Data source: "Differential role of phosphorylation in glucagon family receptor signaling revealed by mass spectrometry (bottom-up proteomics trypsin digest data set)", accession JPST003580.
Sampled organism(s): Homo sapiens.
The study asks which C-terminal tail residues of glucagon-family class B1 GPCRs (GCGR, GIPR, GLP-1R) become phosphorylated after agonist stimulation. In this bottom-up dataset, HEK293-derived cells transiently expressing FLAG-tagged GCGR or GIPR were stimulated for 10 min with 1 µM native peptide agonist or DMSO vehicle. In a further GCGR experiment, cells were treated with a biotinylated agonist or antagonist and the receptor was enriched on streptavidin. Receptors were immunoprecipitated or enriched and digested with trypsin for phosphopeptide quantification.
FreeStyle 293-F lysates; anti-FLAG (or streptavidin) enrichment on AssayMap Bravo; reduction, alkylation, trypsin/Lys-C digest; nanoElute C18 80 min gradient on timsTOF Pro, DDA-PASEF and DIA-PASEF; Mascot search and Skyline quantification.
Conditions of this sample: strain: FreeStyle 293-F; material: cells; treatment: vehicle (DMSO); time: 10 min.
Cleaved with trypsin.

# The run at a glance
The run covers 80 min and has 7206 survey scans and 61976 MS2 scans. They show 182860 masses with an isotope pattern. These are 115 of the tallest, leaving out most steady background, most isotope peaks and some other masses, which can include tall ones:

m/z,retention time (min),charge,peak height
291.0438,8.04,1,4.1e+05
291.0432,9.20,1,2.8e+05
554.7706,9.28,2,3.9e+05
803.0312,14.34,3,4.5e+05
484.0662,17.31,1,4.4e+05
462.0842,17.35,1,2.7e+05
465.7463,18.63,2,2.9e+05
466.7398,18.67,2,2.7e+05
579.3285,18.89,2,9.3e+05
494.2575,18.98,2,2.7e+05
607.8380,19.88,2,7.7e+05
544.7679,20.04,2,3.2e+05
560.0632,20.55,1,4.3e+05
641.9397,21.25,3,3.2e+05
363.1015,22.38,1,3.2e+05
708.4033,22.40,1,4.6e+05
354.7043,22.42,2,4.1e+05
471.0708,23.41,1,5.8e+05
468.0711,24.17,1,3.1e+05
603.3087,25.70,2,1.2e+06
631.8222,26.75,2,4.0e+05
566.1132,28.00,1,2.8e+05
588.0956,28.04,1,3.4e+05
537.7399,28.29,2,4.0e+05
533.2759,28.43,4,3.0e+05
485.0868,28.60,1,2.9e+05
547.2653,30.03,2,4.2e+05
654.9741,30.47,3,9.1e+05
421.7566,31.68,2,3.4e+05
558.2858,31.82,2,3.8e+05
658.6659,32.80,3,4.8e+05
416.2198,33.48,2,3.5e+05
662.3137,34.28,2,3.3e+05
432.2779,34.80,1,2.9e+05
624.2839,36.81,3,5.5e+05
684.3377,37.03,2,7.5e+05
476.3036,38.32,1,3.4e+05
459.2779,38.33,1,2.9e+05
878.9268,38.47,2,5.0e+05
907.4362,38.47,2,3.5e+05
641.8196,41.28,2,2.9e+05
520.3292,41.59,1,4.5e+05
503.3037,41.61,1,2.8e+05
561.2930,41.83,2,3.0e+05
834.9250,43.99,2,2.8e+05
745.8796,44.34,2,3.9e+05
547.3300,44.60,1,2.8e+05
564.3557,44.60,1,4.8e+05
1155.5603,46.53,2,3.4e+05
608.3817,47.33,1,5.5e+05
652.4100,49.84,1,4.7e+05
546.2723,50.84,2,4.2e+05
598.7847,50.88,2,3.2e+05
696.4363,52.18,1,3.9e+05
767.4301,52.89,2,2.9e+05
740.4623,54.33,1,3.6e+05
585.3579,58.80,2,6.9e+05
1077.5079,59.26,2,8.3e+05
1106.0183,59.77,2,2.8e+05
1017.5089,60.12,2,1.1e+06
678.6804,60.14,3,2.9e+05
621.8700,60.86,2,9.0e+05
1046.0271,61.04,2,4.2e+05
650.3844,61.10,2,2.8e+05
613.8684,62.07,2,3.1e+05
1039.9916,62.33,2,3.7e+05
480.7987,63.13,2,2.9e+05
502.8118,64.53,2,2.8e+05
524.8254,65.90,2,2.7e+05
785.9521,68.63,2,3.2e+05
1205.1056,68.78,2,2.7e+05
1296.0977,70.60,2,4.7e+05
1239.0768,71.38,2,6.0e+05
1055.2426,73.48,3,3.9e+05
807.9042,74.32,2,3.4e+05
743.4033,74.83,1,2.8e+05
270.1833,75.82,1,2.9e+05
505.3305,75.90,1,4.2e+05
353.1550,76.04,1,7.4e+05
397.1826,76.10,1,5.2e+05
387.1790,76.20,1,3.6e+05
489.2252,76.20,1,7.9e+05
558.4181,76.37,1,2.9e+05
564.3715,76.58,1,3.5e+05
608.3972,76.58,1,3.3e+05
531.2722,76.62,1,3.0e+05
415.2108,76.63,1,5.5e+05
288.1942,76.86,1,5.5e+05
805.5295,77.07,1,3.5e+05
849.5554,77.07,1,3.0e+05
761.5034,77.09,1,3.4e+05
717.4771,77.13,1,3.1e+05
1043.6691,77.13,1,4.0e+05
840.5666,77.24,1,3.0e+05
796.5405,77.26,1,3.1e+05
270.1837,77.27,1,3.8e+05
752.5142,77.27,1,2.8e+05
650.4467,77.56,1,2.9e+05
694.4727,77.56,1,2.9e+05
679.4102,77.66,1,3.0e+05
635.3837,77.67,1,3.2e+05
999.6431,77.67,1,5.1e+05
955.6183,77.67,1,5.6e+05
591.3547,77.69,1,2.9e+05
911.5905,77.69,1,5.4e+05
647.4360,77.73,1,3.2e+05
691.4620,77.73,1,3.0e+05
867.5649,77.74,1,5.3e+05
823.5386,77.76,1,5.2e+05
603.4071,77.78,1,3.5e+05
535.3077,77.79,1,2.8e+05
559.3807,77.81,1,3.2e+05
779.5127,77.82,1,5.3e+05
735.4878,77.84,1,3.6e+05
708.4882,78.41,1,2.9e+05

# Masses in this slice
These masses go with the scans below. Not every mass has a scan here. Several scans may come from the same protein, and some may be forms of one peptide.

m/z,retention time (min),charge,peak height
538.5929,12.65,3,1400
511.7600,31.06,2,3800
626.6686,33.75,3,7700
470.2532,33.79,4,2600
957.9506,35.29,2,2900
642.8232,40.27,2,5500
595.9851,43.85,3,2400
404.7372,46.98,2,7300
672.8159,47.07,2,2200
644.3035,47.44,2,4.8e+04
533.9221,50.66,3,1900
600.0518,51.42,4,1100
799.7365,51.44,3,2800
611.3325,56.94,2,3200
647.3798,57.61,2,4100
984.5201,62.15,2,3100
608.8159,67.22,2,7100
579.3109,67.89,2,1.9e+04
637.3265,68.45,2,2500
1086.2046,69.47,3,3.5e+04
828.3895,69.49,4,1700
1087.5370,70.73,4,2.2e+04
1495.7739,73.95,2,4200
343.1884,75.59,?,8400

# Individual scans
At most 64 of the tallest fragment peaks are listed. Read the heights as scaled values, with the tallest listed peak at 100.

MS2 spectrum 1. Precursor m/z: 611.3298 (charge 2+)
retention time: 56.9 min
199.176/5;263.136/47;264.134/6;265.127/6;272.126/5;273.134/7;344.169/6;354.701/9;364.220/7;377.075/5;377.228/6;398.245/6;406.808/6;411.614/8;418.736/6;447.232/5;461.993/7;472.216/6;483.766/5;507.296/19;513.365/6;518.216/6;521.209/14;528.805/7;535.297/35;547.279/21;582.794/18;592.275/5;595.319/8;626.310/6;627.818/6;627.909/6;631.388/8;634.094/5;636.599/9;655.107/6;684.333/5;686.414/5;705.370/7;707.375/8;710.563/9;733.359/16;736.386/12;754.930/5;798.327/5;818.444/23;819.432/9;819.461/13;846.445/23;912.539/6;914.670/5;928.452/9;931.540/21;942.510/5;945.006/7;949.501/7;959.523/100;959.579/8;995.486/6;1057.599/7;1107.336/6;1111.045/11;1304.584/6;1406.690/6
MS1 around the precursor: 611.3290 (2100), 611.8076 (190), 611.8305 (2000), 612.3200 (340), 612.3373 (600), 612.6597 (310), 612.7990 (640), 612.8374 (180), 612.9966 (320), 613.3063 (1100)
Interpretation: LIGNHPDVLPF - 98%
Source protein: Midasin (MDN1, Q9NU22)
Explained peaks: 263.136: y2; 398.245: b4; 528.805: b10++; 535.297: b5; 818.444: a8; 846.445: b8; 931.540: a9; 942.510: b9-NH3; 959.523: b9; 995.486: y9

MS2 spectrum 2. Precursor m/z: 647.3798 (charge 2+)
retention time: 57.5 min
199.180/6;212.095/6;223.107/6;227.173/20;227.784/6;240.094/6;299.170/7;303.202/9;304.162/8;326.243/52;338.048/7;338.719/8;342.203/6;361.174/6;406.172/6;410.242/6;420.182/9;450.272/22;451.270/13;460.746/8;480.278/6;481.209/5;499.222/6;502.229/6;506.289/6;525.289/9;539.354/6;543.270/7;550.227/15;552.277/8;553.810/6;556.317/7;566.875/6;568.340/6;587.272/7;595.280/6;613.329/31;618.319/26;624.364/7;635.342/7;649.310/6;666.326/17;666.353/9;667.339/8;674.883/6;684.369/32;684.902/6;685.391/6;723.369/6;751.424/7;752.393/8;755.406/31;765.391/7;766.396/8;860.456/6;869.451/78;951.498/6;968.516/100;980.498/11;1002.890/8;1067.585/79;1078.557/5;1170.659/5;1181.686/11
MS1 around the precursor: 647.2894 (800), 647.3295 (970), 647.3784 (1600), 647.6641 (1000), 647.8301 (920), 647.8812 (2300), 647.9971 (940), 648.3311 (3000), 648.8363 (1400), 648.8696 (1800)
Interpretation: ILVVNAAYFVGK - 99%
Source protein: Serpin B5 (SERPINB5, P36952)
Explained peaks: 199.180: a2; 227.173: b2; 303.202: y3; 304.162: FVG internal; 326.243: b3; 450.272: y4; 539.354: b5; 613.329: y5; 667.339: y6-NH3; 684.369: y6; 755.406: y7; 869.451: y8; 951.498: y9-NH3; 968.516: y9; 1067.585: y10

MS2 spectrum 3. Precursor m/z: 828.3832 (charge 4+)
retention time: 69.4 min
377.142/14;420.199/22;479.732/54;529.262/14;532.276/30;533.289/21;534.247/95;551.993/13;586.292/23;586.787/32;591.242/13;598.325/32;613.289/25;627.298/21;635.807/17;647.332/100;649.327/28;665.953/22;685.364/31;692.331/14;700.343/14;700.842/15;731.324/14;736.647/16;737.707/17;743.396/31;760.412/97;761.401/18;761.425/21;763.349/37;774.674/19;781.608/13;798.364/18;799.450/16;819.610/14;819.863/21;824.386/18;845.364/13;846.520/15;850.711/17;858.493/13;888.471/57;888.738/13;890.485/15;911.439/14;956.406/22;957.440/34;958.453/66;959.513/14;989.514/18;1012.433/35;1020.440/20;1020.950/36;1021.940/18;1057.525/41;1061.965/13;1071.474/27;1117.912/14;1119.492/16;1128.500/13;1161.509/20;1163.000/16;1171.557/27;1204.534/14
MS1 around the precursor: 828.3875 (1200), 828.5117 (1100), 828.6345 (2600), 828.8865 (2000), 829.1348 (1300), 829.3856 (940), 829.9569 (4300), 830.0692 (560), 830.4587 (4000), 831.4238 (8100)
Interpretation: DLRNVSTGDVNVEM[+15.9949]NAAPGVDLTQLLNNMR, carrying a calcium ion in place of two protons (+37.947 Da) at an undetermined site - 40%
Source protein: Keratin, type I cytoskeletal 10 (KRT10, P13645) (or a close relative), a common contaminant, if the peptide is right
Explained peaks: 420.199: y3; 479.732: b9++; 529.262: b10++; 534.247: y4; 586.292: b11++; 598.325: b5; 627.298: b12-NH3++; 647.332: y5; 685.364: b6; 743.396: y6-NH3; 760.412: y6; 888.471: y7; 958.453: b9; 989.514: y8; 1012.433: y18-NH3++; 1020.950: y18++; 1057.525: b10; 1061.965: y19-NH3++; 1161.509: b22++; 1171.557: b11

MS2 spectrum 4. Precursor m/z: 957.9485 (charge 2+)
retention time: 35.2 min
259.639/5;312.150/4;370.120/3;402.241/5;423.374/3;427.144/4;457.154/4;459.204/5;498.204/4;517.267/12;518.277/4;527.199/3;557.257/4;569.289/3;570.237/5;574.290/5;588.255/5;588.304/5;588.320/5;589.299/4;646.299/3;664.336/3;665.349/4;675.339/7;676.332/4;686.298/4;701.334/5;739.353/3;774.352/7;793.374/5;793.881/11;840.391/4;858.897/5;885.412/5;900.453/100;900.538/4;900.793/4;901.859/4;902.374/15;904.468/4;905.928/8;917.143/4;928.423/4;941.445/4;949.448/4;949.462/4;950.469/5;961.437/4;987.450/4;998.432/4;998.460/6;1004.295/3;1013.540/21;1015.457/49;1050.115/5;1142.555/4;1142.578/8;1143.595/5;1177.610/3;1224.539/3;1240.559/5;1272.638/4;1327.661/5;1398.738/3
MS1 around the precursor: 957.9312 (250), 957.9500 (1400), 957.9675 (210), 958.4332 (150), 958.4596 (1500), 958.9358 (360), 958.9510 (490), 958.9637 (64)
Interpretation: SLEEEGQELPQSADVQR - 99%
Source protein: Nestin (NES, P48681)
Explained peaks: 312.150: b3-H2O; 402.241: y3; 459.204: b4; 517.267: y4; 570.237: b5-H2O; 588.255: b5; 588.304: y5; 664.336: y12++; 675.339: y6; 793.374: y14++; 900.453: y8; 902.374: b8; 905.928: y16-NH3++; 949.448: prec-NH3++; 998.432: b9-NH3; 1013.540: y9; 1015.457: b9; 1142.578: y10; 1240.559: b11; 1327.661: y12

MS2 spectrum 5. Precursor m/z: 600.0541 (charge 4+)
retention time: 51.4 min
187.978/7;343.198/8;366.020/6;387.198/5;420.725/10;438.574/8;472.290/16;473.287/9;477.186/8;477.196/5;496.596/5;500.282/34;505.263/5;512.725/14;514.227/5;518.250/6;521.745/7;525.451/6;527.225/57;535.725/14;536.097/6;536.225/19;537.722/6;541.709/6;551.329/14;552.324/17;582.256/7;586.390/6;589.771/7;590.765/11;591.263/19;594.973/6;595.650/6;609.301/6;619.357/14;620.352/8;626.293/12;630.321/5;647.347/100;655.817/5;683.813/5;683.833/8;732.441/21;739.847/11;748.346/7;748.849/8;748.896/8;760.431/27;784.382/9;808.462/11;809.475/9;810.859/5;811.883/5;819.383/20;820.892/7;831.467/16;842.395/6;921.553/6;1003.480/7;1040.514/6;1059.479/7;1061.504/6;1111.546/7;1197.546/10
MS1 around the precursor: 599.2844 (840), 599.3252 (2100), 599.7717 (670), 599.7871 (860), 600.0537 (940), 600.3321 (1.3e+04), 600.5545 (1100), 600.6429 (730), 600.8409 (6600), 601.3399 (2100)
Interpretation: RTELFIAAEGIHTGQFVYC[+57.0215]GK - 99%
Source protein: Large ribosomal subunit protein uL2 (RPL8, P62917)
Explained peaks: 387.198: b3; 500.282: b4; 521.745: y9-NH3++; 527.225: y4; 589.771: y10-H2O++; 619.357: a5; 626.293: y5; 630.321: b5-NH3; 647.347: b5; 683.833: y12++; 732.441: a6; 739.847: y13-NH3++; 748.346: y13++; 748.849: y13++ M+1; 748.896: b14++; 760.431: b6; 810.859: y15-NH3++; 819.383: y15++; 831.467: b7; 1059.479: y9; 1061.504: y19-H2O++

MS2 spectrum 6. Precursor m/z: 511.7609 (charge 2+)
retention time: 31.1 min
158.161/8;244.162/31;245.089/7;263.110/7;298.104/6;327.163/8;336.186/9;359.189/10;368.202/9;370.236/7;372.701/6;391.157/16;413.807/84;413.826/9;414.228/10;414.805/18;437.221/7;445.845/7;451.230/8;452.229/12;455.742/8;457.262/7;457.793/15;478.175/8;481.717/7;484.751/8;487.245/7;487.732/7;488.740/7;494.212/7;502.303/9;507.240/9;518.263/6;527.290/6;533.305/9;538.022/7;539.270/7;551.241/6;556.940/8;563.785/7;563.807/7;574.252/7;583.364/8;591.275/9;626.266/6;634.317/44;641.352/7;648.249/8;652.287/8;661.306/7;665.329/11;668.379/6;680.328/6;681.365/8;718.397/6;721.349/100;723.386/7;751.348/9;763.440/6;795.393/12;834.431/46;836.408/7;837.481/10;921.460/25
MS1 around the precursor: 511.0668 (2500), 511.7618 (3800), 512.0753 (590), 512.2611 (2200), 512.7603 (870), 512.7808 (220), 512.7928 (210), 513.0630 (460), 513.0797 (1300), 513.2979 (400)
Interpretation: TSLSFQDPK - 99%
Source protein: Nestin (NES, P48681)
Explained peaks: 244.162: y2; 359.189: y3; 391.157: FQD internal; 452.229: y8-H2O++; 487.245: y4; 518.263: b5-H2O; 634.317: y5; 721.349: y6; 834.431: y7; 921.460: y8

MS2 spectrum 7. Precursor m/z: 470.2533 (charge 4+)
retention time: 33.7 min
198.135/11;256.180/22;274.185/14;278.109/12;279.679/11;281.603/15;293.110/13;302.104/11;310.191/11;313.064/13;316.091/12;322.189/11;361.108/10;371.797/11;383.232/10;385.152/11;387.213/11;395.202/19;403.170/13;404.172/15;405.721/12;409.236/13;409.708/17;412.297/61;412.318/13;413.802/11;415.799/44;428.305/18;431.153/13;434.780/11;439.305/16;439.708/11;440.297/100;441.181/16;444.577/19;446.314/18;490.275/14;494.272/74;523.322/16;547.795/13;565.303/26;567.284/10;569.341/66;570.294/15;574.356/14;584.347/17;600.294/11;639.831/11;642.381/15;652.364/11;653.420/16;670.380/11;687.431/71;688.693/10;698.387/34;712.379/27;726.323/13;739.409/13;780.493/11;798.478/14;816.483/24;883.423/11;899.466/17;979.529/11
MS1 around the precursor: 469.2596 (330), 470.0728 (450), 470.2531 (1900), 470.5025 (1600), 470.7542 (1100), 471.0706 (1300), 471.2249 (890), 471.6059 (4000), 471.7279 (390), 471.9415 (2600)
Interpretation: VRALEESNYELEGKIK - 99%
Source protein: Keratin, type I cytoskeletal 10 (KRT10, P13645) (or a close relative), a common contaminant
Explained peaks: 256.180: b2; 310.191: b3-NH3; 440.297: b4; 490.275: y8++; 569.341: b5; 574.356: y5; 687.431: y6; 698.387: b6; 798.478: y7-H2O; 816.483: y7; 899.466: b8; 979.529: y8

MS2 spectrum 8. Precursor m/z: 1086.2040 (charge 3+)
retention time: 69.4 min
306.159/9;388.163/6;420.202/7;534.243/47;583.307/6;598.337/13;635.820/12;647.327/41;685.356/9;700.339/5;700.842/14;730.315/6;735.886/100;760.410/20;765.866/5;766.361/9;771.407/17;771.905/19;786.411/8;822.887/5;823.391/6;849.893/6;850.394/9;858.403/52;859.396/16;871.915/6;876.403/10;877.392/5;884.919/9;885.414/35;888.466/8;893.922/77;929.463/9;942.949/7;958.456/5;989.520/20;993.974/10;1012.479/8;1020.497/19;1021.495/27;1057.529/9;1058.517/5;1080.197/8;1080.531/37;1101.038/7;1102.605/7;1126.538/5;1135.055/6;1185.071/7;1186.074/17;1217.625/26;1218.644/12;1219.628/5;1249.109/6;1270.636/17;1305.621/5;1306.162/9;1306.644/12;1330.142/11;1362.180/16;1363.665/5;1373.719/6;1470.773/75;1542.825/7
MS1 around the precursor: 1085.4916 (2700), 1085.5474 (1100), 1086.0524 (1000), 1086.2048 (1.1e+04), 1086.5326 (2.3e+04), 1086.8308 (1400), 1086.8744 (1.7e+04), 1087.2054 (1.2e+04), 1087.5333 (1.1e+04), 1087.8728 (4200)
Interpretation: DLRNVSTGDVNVEMNAAPGVDLTQLLNNMR - 99%
Source protein: Keratin, type I cytoskeletal 10 (KRT10, P13645) (or a close relative), a common contaminant
Explained peaks: 306.159: y2; 388.163: MNAA internal; 420.202: y3; 534.243: y4; 583.307: PGVDLT internal; 598.337: b5; 635.820: b12++; 647.327: y5; 685.356: b6; 700.339: b13++; 735.886: y13++; 760.410: y6; 765.866: b14++; 766.361: b14++ M+1; 771.407: y14++; 771.905: y14++ M+1; 786.411: b7; 822.887: b15++; 823.391: b15++ M+1; 849.893: b16-NH3++; 850.394: b16-NH3++ M+1; 858.403: b16++; 884.919: b17-H2O++; 885.414: b17-NH3++; 888.466: y7; 893.922: b17++; 929.463: y17++; 958.456: b9; 989.520: y8; 993.974: y18++; 1020.497: b20++; 1057.529: b10; 1080.197: prec-H2O+++; 1080.531: prec-NH3+++; 1102.605: y9; 1185.071: b23++; 1217.625: y10; 1249.109: b24++; 1270.636: b12; 1305.621: b25++; 1330.142: y25++; 1362.180: b26++; 1373.719: y12; 1470.773: y13

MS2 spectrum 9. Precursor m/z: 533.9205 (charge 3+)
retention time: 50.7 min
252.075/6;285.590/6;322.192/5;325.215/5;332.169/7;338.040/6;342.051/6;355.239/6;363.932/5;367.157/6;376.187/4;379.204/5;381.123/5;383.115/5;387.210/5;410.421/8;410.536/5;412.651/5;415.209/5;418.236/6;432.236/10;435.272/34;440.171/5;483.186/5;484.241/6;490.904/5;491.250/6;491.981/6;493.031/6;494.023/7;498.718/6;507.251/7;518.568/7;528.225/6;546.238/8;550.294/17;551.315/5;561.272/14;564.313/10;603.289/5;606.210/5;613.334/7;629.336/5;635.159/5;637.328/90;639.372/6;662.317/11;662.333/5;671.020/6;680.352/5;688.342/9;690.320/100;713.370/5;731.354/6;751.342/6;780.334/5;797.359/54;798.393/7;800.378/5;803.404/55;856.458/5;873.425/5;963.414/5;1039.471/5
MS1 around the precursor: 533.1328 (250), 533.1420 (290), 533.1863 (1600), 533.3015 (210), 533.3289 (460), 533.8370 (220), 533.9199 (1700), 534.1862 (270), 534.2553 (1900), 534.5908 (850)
Interpretation: [+57.0215]-ARFEELC[+57.0215]SDLFR - 70%
Source protein: Heat shock 70 kDa protein 1A (HSPA1A, P0DMV8) (or a close relative), if the peptide is right
Explained peaks: 322.192: y2; 376.187: DLF internal; 415.209: b3-NH3; 432.236: b3; 435.272: y3; 550.294: y4; 561.272: b4; 637.328: y5; 690.320: b5; 780.334: y6-NH3; 797.359: y6; 800.378: prec++; 803.404: b6; 1039.471: y8

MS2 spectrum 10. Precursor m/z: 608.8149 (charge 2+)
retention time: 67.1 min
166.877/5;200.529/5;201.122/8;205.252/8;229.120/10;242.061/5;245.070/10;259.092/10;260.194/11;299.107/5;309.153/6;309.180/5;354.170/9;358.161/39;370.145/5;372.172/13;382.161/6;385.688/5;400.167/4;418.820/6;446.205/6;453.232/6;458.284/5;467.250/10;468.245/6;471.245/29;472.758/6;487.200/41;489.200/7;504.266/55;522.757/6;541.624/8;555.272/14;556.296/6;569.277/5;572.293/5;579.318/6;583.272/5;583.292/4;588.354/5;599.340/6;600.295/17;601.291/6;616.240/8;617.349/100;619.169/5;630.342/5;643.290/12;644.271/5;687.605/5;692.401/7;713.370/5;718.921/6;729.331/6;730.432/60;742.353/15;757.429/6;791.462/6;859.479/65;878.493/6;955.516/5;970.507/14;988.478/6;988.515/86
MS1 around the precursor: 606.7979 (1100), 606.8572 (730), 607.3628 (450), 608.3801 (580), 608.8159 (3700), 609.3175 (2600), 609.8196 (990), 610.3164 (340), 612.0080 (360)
Interpretation: DIEEIIDELK - 99%
Source protein: NADH dehydrogenase [ubiquinone] flavoprotein 2, mitochondrial (NDUFV2, P19404)
Explained peaks: 201.122: a2; 229.120: b2; 259.092: EE internal; 260.194: y2; 309.180: y5++; 358.161: b3; 471.245: EIID internal; 487.200: b4; 504.266: y4; 572.293: a5; 599.340: y5-H2O; 600.295: b5; 617.349: y5; 713.370: b6; 730.432: y6; 859.479: y7; 970.507: y8-H2O; 988.515: y8

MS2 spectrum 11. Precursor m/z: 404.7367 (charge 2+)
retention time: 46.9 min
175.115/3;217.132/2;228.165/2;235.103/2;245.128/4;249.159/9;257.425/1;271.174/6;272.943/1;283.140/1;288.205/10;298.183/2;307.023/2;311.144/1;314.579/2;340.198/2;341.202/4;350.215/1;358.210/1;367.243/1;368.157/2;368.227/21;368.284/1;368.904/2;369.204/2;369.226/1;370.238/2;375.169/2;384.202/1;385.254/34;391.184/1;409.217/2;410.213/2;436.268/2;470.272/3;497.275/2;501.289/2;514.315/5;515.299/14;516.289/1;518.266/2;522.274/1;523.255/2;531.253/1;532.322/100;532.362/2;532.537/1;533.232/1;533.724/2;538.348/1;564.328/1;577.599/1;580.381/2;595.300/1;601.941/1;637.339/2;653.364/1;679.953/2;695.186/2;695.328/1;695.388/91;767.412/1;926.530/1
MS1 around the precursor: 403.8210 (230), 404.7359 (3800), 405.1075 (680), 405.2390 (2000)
Interpretation: AAKSYLR - 45%
Source protein: SH3 domain and tetratricopeptide repeat-containing protein 2 (SH3TC2, Q8TF17), if the peptide is right
Explained peaks: 271.174: b3; 288.205: y2; 340.198: b4-H2O; 358.210: b4; 369.226: y6++

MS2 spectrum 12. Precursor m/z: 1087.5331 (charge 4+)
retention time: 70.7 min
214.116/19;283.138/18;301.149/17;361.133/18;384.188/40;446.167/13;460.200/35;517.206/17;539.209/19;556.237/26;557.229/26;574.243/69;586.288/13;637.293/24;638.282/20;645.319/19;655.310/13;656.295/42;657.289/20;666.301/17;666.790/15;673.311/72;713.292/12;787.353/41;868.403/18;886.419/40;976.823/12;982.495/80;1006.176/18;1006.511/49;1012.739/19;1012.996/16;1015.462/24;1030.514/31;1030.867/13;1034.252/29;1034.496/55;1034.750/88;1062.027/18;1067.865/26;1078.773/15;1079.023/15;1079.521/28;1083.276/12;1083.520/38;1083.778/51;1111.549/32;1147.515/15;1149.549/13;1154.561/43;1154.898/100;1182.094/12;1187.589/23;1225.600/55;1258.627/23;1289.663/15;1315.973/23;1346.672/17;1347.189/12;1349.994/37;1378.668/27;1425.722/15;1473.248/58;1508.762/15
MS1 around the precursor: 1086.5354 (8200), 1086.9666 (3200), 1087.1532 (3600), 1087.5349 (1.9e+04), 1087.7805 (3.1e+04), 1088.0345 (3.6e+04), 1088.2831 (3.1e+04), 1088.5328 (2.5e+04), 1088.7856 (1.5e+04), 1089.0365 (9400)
Interpretation: NVSTGDVNVEMNAAPGVDLTQLLNNMRSQYEQLAEQNRK - 90%
Source protein: Keratin, type I cytoskeletal 10 (KRT10, P13645) (or a close relative), a common contaminant
Explained peaks: 214.116: b2; 283.138: b3-H2O; 301.149: b3; 361.133: STGD internal; 384.188: b4-H2O; 446.167: EMNA internal; 556.237: b6-H2O; 574.243: b6; 645.319: a7; 673.311: b7; 787.353: b8; 868.403: b9-H2O; 886.419: b9; 982.495: y25+++; 1006.176: y26+++; 1006.511: y26+++ M+1; 1015.462: b10; 1034.252: y37++++; 1034.496: y37++++ M+1; 1034.750: y37++++ M+2; 1067.865: y28+++; 1083.276: prec-NH3++++; 1083.520: prec-NH3++++ M+1; 1083.778: prec-NH3++++ M+2; 1111.549: y29+++; 1154.561: y30+++; 1154.898: y30+++ M+1; 1182.094: y19++; 1187.589: y31+++; 1225.600: y32+++; 1258.627: y33+++; 1315.973: y35+++; 1346.672: y22++; 1378.668: y37+++; 1473.248: y25++; 1508.762: y26++

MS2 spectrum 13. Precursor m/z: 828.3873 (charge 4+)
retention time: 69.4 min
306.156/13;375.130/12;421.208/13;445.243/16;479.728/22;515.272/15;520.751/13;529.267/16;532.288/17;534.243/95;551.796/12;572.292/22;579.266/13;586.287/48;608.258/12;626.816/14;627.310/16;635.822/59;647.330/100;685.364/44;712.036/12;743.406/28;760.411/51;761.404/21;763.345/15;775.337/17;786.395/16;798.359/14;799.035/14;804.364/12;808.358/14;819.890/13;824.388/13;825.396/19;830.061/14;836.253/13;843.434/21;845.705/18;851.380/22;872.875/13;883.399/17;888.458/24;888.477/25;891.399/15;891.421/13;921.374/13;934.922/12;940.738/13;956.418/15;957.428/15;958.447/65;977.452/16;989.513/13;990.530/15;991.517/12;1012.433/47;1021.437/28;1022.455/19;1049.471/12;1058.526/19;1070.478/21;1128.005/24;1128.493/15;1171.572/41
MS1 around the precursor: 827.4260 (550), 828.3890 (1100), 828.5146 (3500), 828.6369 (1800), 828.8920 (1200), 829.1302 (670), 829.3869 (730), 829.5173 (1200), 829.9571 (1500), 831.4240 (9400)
Interpretation: DLRNVSTGDVNVEM[+15.9949]NAAPGVDLTQLLNNMR and a calcium ion in place of two protons (+37.947 Da), position not fixed by the fragments - 40%
Source protein: Keratin, type I cytoskeletal 10 (KRT10, P13645) (or a close relative), a common contaminant, if the peptide is right
Explained peaks: 306.156: y2; 479.728: b9++; 520.751: b10-NH3++; 529.267: b10++; 534.243: y4; 551.796: y9++; 586.287: b11++; 626.816: b12-H2O++; 627.310: b12-NH3++; 635.822: b12++; 647.330: y5; 685.364: b6; 760.411: y6; 786.395: b7; 843.434: b8; 888.477: y7; 958.447: b9; 989.513: y8; 1012.433: y18-NH3++; 1070.478: y19++; 1171.572: b11

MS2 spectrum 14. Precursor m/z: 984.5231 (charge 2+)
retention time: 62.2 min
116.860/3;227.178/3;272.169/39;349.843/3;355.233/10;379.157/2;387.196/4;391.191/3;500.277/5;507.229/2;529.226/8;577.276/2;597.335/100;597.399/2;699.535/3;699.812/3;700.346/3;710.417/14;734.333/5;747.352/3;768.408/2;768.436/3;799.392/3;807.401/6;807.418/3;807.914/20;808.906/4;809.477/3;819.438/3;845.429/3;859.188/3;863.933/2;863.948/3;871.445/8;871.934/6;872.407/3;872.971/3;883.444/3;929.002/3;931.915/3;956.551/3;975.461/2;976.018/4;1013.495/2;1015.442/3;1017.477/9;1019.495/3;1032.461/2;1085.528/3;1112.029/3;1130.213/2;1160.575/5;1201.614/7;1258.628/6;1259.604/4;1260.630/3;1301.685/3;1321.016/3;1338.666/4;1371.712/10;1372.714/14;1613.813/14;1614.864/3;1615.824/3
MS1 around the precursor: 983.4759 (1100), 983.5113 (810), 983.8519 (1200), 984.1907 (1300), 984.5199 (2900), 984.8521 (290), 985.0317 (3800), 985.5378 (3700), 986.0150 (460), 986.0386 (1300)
Interpretation: ILQPNTTDEFVIPLDPR - 99%
Source protein: Midasin (MDN1, Q9NU22)
Explained peaks: 227.178: b2; 272.169: y2; 355.233: b3; 387.196: y3; 500.277: y4; 529.226: PNTTD internal; 597.335: y5; 710.417: y6; 768.436: b7; 807.418: y14++; 809.477: y7; 871.445: y15++; 883.444: b8; 956.551: y8; 976.018: prec-NH3++; 1258.628: b11; 1301.685: y11; 1371.712: b12; 1372.714: b12 M+1; 1613.813: y14

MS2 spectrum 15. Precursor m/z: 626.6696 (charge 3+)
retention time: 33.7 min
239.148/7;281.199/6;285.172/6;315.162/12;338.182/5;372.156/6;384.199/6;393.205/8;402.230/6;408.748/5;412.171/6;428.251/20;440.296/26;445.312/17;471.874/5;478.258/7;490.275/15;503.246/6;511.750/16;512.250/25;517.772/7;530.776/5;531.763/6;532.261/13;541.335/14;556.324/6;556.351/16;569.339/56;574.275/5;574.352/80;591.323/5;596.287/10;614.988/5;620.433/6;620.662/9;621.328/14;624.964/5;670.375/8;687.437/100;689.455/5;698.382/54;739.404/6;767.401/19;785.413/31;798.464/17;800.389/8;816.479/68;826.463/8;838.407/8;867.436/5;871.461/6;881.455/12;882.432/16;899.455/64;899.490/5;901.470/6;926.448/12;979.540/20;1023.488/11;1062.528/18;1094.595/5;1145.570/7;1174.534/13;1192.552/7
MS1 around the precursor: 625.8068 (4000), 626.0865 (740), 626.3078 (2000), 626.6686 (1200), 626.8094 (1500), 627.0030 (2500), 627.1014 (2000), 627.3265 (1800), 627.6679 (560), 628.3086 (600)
The same neutral mass as scan 7, in a different charge state and at about the same time. Shared peaks include that scan's b5, b6, b8, y5, y6, y7, y8 and y8++.
Interpretation: VRALEESNYELEGKIK - 99%
Source protein: Keratin, type I cytoskeletal 10 (KRT10, P13645) (or a close relative), a common contaminant
Explained peaks: 239.148: b2-NH3; 285.172: b5++; 393.205: b7++; 408.748: y7++; 428.251: LEGK internal; 440.296: b4; 445.312: y4; 490.275: y8++; 531.763: b9++; 569.339: b5; 574.352: y5; 596.287: b10++; 620.662: prec-H2O+++; 687.437: y6; 698.382: b6; 767.401: b7-H2O; 785.413: b7; 798.464: y7-H2O; 816.479: y7; 871.461: a8; 882.432: b8-NH3; 899.455: b8; 979.540: y8; 1062.528: b9; 1174.534: b10-NH3

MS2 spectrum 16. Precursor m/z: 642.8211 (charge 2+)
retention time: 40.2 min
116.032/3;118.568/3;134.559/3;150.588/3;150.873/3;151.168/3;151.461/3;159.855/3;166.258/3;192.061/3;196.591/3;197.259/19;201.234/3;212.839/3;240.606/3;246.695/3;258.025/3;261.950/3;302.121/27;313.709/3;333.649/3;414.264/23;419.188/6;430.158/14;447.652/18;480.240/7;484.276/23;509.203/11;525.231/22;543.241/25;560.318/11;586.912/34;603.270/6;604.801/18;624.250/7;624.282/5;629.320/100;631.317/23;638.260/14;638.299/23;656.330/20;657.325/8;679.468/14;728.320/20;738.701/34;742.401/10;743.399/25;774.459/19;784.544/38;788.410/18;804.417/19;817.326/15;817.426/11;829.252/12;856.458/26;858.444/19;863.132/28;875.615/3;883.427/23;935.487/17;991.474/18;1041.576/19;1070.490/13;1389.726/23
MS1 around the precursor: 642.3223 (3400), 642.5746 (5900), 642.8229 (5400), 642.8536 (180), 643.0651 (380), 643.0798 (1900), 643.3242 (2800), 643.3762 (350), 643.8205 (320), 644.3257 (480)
Interpretation: ELGENLPIEDR - 90%
Source protein: Serine/threonine-protein phosphatase 2A 65 kDa regulatory subunit A beta isoform (PPP2R1B, P30154)
Explained peaks: 419.188: y3; 525.231: b5-H2O; 543.241: b5; 629.320: y5; 656.330: b6; 742.401: y6; 856.458: y7

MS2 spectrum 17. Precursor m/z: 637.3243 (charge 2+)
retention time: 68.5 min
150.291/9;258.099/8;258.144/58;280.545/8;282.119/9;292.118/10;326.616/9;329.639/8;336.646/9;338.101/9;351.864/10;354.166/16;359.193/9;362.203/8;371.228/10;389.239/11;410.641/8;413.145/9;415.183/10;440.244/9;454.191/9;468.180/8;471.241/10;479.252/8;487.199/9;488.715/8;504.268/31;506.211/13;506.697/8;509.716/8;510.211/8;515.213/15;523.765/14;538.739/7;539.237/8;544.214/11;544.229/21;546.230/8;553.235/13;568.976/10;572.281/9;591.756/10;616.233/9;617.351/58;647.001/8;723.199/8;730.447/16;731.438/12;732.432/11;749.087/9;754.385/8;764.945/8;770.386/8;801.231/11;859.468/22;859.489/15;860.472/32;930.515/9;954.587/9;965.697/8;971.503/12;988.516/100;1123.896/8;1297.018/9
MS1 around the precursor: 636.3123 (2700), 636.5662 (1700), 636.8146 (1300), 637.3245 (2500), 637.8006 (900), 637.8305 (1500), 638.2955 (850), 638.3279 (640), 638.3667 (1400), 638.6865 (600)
Against scan 10, this peptide measures about 57.02 Da heavier. Shared peaks include that scan's y4, y5, y6, y7 and y8. Shifted by that mass: scan 10's b3 to 415.183, b4 to 544.229, b6 to 770.386.
Interpretation: [+57.0215]-DIEEIIDELK - 75%
Source protein: NADH dehydrogenase [ubiquinone] flavoprotein 2, mitochondrial (NDUFV2, P19404), if the peptide is right
Explained peaks: 258.144: a2; 371.228: y3-H2O; 389.239: y3; 415.183: b3; 504.268: y4; 544.229: b4; 617.351: y5; 730.447: y6; 770.386: b6; 859.468: y7; 971.503: y8-NH3; 988.516: y8

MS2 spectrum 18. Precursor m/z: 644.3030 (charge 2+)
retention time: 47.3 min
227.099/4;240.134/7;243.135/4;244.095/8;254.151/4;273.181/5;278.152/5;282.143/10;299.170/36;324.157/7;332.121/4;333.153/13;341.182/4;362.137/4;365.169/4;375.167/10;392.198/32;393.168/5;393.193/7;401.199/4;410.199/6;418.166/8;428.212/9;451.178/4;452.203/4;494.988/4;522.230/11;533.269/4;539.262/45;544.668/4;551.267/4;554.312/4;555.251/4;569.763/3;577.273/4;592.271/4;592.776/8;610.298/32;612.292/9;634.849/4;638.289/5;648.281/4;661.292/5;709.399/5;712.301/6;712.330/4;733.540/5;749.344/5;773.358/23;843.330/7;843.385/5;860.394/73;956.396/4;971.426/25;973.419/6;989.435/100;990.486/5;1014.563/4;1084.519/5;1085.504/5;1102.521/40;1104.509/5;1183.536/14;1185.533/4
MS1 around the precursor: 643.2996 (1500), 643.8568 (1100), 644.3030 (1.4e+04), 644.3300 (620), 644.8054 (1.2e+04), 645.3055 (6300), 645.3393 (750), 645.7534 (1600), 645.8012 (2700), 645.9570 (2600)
Interpretation: NALESYAFNMK - 99%
Source protein: Heat shock 70 kDa protein 1A (HSPA1A, P0DMV8) (or a close relative)
Explained peaks: 243.135: LE internal; 278.152: y2; 282.143: b3-NH3; 299.170: b3; 333.153: AFN internal; 375.167: y3-NH3; 392.198: y3; 401.199: ALES internal; 410.199: b4-H2O; 428.212: b4; 451.178: ESYA internal; 539.262: y4; 610.298: y5; 749.344: b7; 773.358: y6; 860.394: y7; 971.426: y8-H2O; 989.435: y8; 1102.521: y9

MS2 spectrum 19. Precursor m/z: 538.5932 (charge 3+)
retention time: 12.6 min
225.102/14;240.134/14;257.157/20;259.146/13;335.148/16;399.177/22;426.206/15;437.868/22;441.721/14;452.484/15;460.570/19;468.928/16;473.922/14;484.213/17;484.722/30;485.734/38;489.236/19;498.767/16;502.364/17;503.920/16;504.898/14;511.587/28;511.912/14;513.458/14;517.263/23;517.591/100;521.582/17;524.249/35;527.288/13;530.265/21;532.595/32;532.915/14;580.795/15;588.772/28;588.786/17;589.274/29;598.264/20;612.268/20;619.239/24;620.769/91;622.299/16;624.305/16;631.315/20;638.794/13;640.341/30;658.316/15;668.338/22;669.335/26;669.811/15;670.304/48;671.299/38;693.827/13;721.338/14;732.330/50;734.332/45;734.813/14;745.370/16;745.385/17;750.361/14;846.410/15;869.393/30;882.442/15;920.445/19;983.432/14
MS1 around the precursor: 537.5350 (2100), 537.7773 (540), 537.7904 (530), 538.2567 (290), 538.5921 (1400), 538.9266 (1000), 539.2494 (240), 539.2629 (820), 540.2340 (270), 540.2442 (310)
Interpretation: [+57.0215]-RM[+15.9949]EELHNQEVQK - 60%; RM[+15.9949]EE[+57.0215]LHNQEVQK - 5%; RM[+15.9949]E[+57.0215]ELHNQEVQK - 5%
The fragments leave the site open.
Source protein: Non-POU domain-containing octamer-binding protein (NONO, Q15233), if the peptide is right
Explained peaks, assuming the first: 426.206: b3-CH4SO; 441.721: y7++; 517.263: prec-CH4SO+++; 532.595: prec-H2O+++; 532.915: prec-NH3+++; 619.239: b4; 620.769: b9++; 670.304: b10++; 732.330: b5; 734.332: b11++; 745.385: y6; 869.393: b6; 882.442: y7; 983.432: b7

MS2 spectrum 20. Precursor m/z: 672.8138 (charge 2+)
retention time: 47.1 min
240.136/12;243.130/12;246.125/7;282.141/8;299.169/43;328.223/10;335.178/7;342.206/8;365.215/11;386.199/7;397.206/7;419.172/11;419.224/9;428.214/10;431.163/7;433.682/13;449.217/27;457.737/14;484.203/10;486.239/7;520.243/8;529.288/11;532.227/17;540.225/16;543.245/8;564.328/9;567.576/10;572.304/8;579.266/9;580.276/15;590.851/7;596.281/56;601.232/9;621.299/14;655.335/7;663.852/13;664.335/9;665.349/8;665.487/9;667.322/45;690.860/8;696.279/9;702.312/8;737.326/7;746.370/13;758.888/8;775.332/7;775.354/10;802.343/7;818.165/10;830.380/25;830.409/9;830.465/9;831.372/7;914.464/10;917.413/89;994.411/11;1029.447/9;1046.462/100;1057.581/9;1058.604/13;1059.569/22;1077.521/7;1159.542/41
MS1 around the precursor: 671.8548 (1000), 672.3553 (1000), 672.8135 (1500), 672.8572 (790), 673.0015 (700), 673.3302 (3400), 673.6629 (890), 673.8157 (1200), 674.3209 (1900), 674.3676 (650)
Against scan 18, the neutral mass is about 57.02 Da heavier. Recurring here: that scan's b3 and b4. Moved by the same mass: that scan's y2 to 335.178, y3 to 449.217, y4 to 596.281, y5 to 667.322, y6 to 830.380.
Interpretation: NALESYAFNM[+57.0215]K - 70%
Source protein: Heat shock 70 kDa protein 1A (HSPA1A, P0DMV8) (or a close relative), if the peptide is right
Explained peaks: 282.141: b3-NH3; 299.169: b3; 335.178: y2; 428.214: b4; 449.217: y3; 579.266: y4-NH3; 580.276: y9++; 596.281: y4; 667.322: y5; 830.380: y6; 917.413: y7; 1029.447: y8-NH3; 1046.462: y8; 1159.542: y9

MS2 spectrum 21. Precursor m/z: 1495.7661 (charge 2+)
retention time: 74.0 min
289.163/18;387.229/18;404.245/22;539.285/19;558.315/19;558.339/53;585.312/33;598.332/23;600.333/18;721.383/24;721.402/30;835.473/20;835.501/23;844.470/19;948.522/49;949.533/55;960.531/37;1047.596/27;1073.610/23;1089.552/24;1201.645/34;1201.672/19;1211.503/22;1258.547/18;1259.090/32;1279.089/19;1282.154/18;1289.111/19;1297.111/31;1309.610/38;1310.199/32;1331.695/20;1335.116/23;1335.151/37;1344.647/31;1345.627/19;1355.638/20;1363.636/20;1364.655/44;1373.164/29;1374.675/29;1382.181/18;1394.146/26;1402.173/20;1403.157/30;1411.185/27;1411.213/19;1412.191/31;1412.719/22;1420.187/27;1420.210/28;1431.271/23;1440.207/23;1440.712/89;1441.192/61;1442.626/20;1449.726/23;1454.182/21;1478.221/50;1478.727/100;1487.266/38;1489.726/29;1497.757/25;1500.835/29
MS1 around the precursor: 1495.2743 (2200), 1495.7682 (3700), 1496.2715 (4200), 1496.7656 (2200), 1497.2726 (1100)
Interpretation: LMEPIYLVEIQC[+57.0215]PEQVVGGIYGVLNR with an M+1 precursor - 25%; LMEPIYLVEIQ[+0.9840]C[+57.0215]PEQVVGGIYGVLNR - 15%
Source protein: Elongation factor 2 (EEF2, P13639), if the peptide is right
Explained peaks, assuming the first: 289.163: y2; 558.339: y5; 721.402: y6; 948.522: y9; 949.533: y9 M+1; 1047.596: y10; 1201.645: b10; 1489.726: b12; 1500.835: y14

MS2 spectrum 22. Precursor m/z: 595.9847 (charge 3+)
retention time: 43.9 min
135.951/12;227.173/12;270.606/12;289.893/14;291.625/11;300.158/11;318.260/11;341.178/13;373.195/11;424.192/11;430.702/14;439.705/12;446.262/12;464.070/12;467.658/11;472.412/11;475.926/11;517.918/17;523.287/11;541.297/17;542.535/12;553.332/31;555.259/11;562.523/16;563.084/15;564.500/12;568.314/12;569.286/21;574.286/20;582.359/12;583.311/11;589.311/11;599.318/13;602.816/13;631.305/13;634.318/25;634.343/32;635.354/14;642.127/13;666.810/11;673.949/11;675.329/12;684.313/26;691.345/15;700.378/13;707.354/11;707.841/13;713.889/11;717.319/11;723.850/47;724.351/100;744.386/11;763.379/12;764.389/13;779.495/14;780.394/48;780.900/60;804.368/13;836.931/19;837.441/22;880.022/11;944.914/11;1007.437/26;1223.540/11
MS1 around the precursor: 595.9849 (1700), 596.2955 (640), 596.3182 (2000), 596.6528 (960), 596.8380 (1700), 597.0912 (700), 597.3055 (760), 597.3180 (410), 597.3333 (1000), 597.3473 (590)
Interpretation: ILLPKDVEDESTGLEK - 99%
Source protein: Serpin B5 (SERPINB5, P36952)
Explained peaks: 227.173: b2; 341.178: PKD internal; 373.195: y7-H2O++; 430.702: y8-H2O++; 439.705: y8++; 446.262: y4; 569.286: PKDVE internal; 634.343: y6; 666.810: y12-NH3++; 675.329: y12++; 684.313: PKDVED internal; 723.850: y13++; 763.379: y7; 779.495: b7; 780.394: y14++; 780.900: y14++ M+1; 836.931: y15++; 1007.437: y9

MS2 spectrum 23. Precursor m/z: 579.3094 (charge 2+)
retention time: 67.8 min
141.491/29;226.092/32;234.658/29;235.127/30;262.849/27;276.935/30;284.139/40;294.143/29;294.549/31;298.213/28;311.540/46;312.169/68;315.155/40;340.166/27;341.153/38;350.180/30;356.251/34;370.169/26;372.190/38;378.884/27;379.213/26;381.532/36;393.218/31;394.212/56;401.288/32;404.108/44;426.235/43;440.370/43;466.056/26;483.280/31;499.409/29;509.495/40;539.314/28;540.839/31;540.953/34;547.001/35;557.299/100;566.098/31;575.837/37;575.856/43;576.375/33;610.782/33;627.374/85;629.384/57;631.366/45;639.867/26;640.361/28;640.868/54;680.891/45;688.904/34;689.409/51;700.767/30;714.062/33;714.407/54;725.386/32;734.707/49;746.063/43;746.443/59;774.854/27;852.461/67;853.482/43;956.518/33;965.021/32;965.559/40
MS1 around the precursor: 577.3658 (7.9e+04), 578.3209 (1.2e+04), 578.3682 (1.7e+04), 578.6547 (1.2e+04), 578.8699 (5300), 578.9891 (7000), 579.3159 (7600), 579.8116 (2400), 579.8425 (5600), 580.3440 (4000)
Interpretation: unknown

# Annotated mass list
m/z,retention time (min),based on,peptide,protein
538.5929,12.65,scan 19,[+57.0215]-RM[+15.9949]EELHNQEVQK (uncertain),"NONO, if the peptide is right"
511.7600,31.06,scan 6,TSLSFQDPK,NES
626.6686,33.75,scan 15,VRALEESNYELEGKIK,"KRT10 (or a close relative), a contaminant"
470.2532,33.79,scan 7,VRALEESNYELEGKIK,"KRT10 (or a close relative), a contaminant"
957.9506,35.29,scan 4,SLEEEGQELPQSADVQR,NES
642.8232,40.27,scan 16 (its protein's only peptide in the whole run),ELGENLPIEDR,PPP2R1B (rests on one peptide)
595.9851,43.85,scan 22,ILLPKDVEDESTGLEK,SERPINB5
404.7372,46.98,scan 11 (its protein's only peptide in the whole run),AAKSYLR (only a guess),"SH3TC2, if the peptide is right (rests on one peptide)"
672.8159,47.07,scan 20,NALESYAFNM[+57.0215]K (uncertain),"HSPA1A (or a close relative), if the peptide is right"
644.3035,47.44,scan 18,NALESYAFNMK,HSPA1A (or a close relative)
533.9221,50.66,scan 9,[+57.0215]-ARFEELC[+57.0215]SDLFR (uncertain),"HSPA1A (or a close relative), if the peptide is right"
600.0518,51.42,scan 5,RTELFIAAEGIHTGQFVYC[+57.0215]GK,RPL8
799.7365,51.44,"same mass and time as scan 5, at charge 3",RTELFIAAEGIHTGQFVYC[+57.0215]GK,RPL8
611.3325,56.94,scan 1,LIGNHPDVLPF,MDN1
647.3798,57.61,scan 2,ILVVNAAYFVGK,SERPINB5
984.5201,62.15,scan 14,ILQPNTTDEFVIPLDPR,MDN1
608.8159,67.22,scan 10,DIEEIIDELK,NDUFV2
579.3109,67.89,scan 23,unassigned,-
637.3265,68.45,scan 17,[+57.0215]-DIEEIIDELK (uncertain),"NDUFV2, if the peptide is right"
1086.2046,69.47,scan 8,DLRNVSTGDVNVEMNAAPGVDLTQLLNNMR,"KRT10 (or a close relative), a contaminant"
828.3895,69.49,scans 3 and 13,"DLRNVSTGDVNVEM[+15.9949]NAAPGVDLTQLLNNMR plus a calcium ion in place of two protons (+37.947 Da), site not determined (only a guess)","KRT10 (or a close relative), a contaminant, if the peptide is right"
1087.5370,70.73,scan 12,NVSTGDVNVEMNAAPGVDLTQLLNNMRSQYEQLAEQNRK,"KRT10 (or a close relative), a contaminant"
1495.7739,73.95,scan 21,LMEPIYLVEIQC[+57.0215]PEQVVGGIYGVLNR with an M+1 precursor (only a guess),"EEF2, if the peptide is right"
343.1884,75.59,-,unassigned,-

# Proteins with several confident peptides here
- Scans 1 and 14: 2 peptides of Midasin (MDN1, Q9NU22). These scans cover residues 101-111 and 2582-2598 of its 5596 residues.
- Scans 2 and 22: 2 peptides of Serpin B5 (SERPINB5, P36952). These scans cover residues 159-170 and 230-245 of its 375 residues.
- Scans 4 and 6: 2 peptides of Nestin (NES, P48681). These scans cover residues 322-330 and 934-950 of its 1621 residues.
- Scans 7, 8, 12 and 15: 3 peptides of Keratin, type I cytoskeletal 10 (KRT10, P13645), a common contaminant. These scans cover residues 164-179 and 293-334 of its 584 residues. Scans 3 and 13 may belong here too.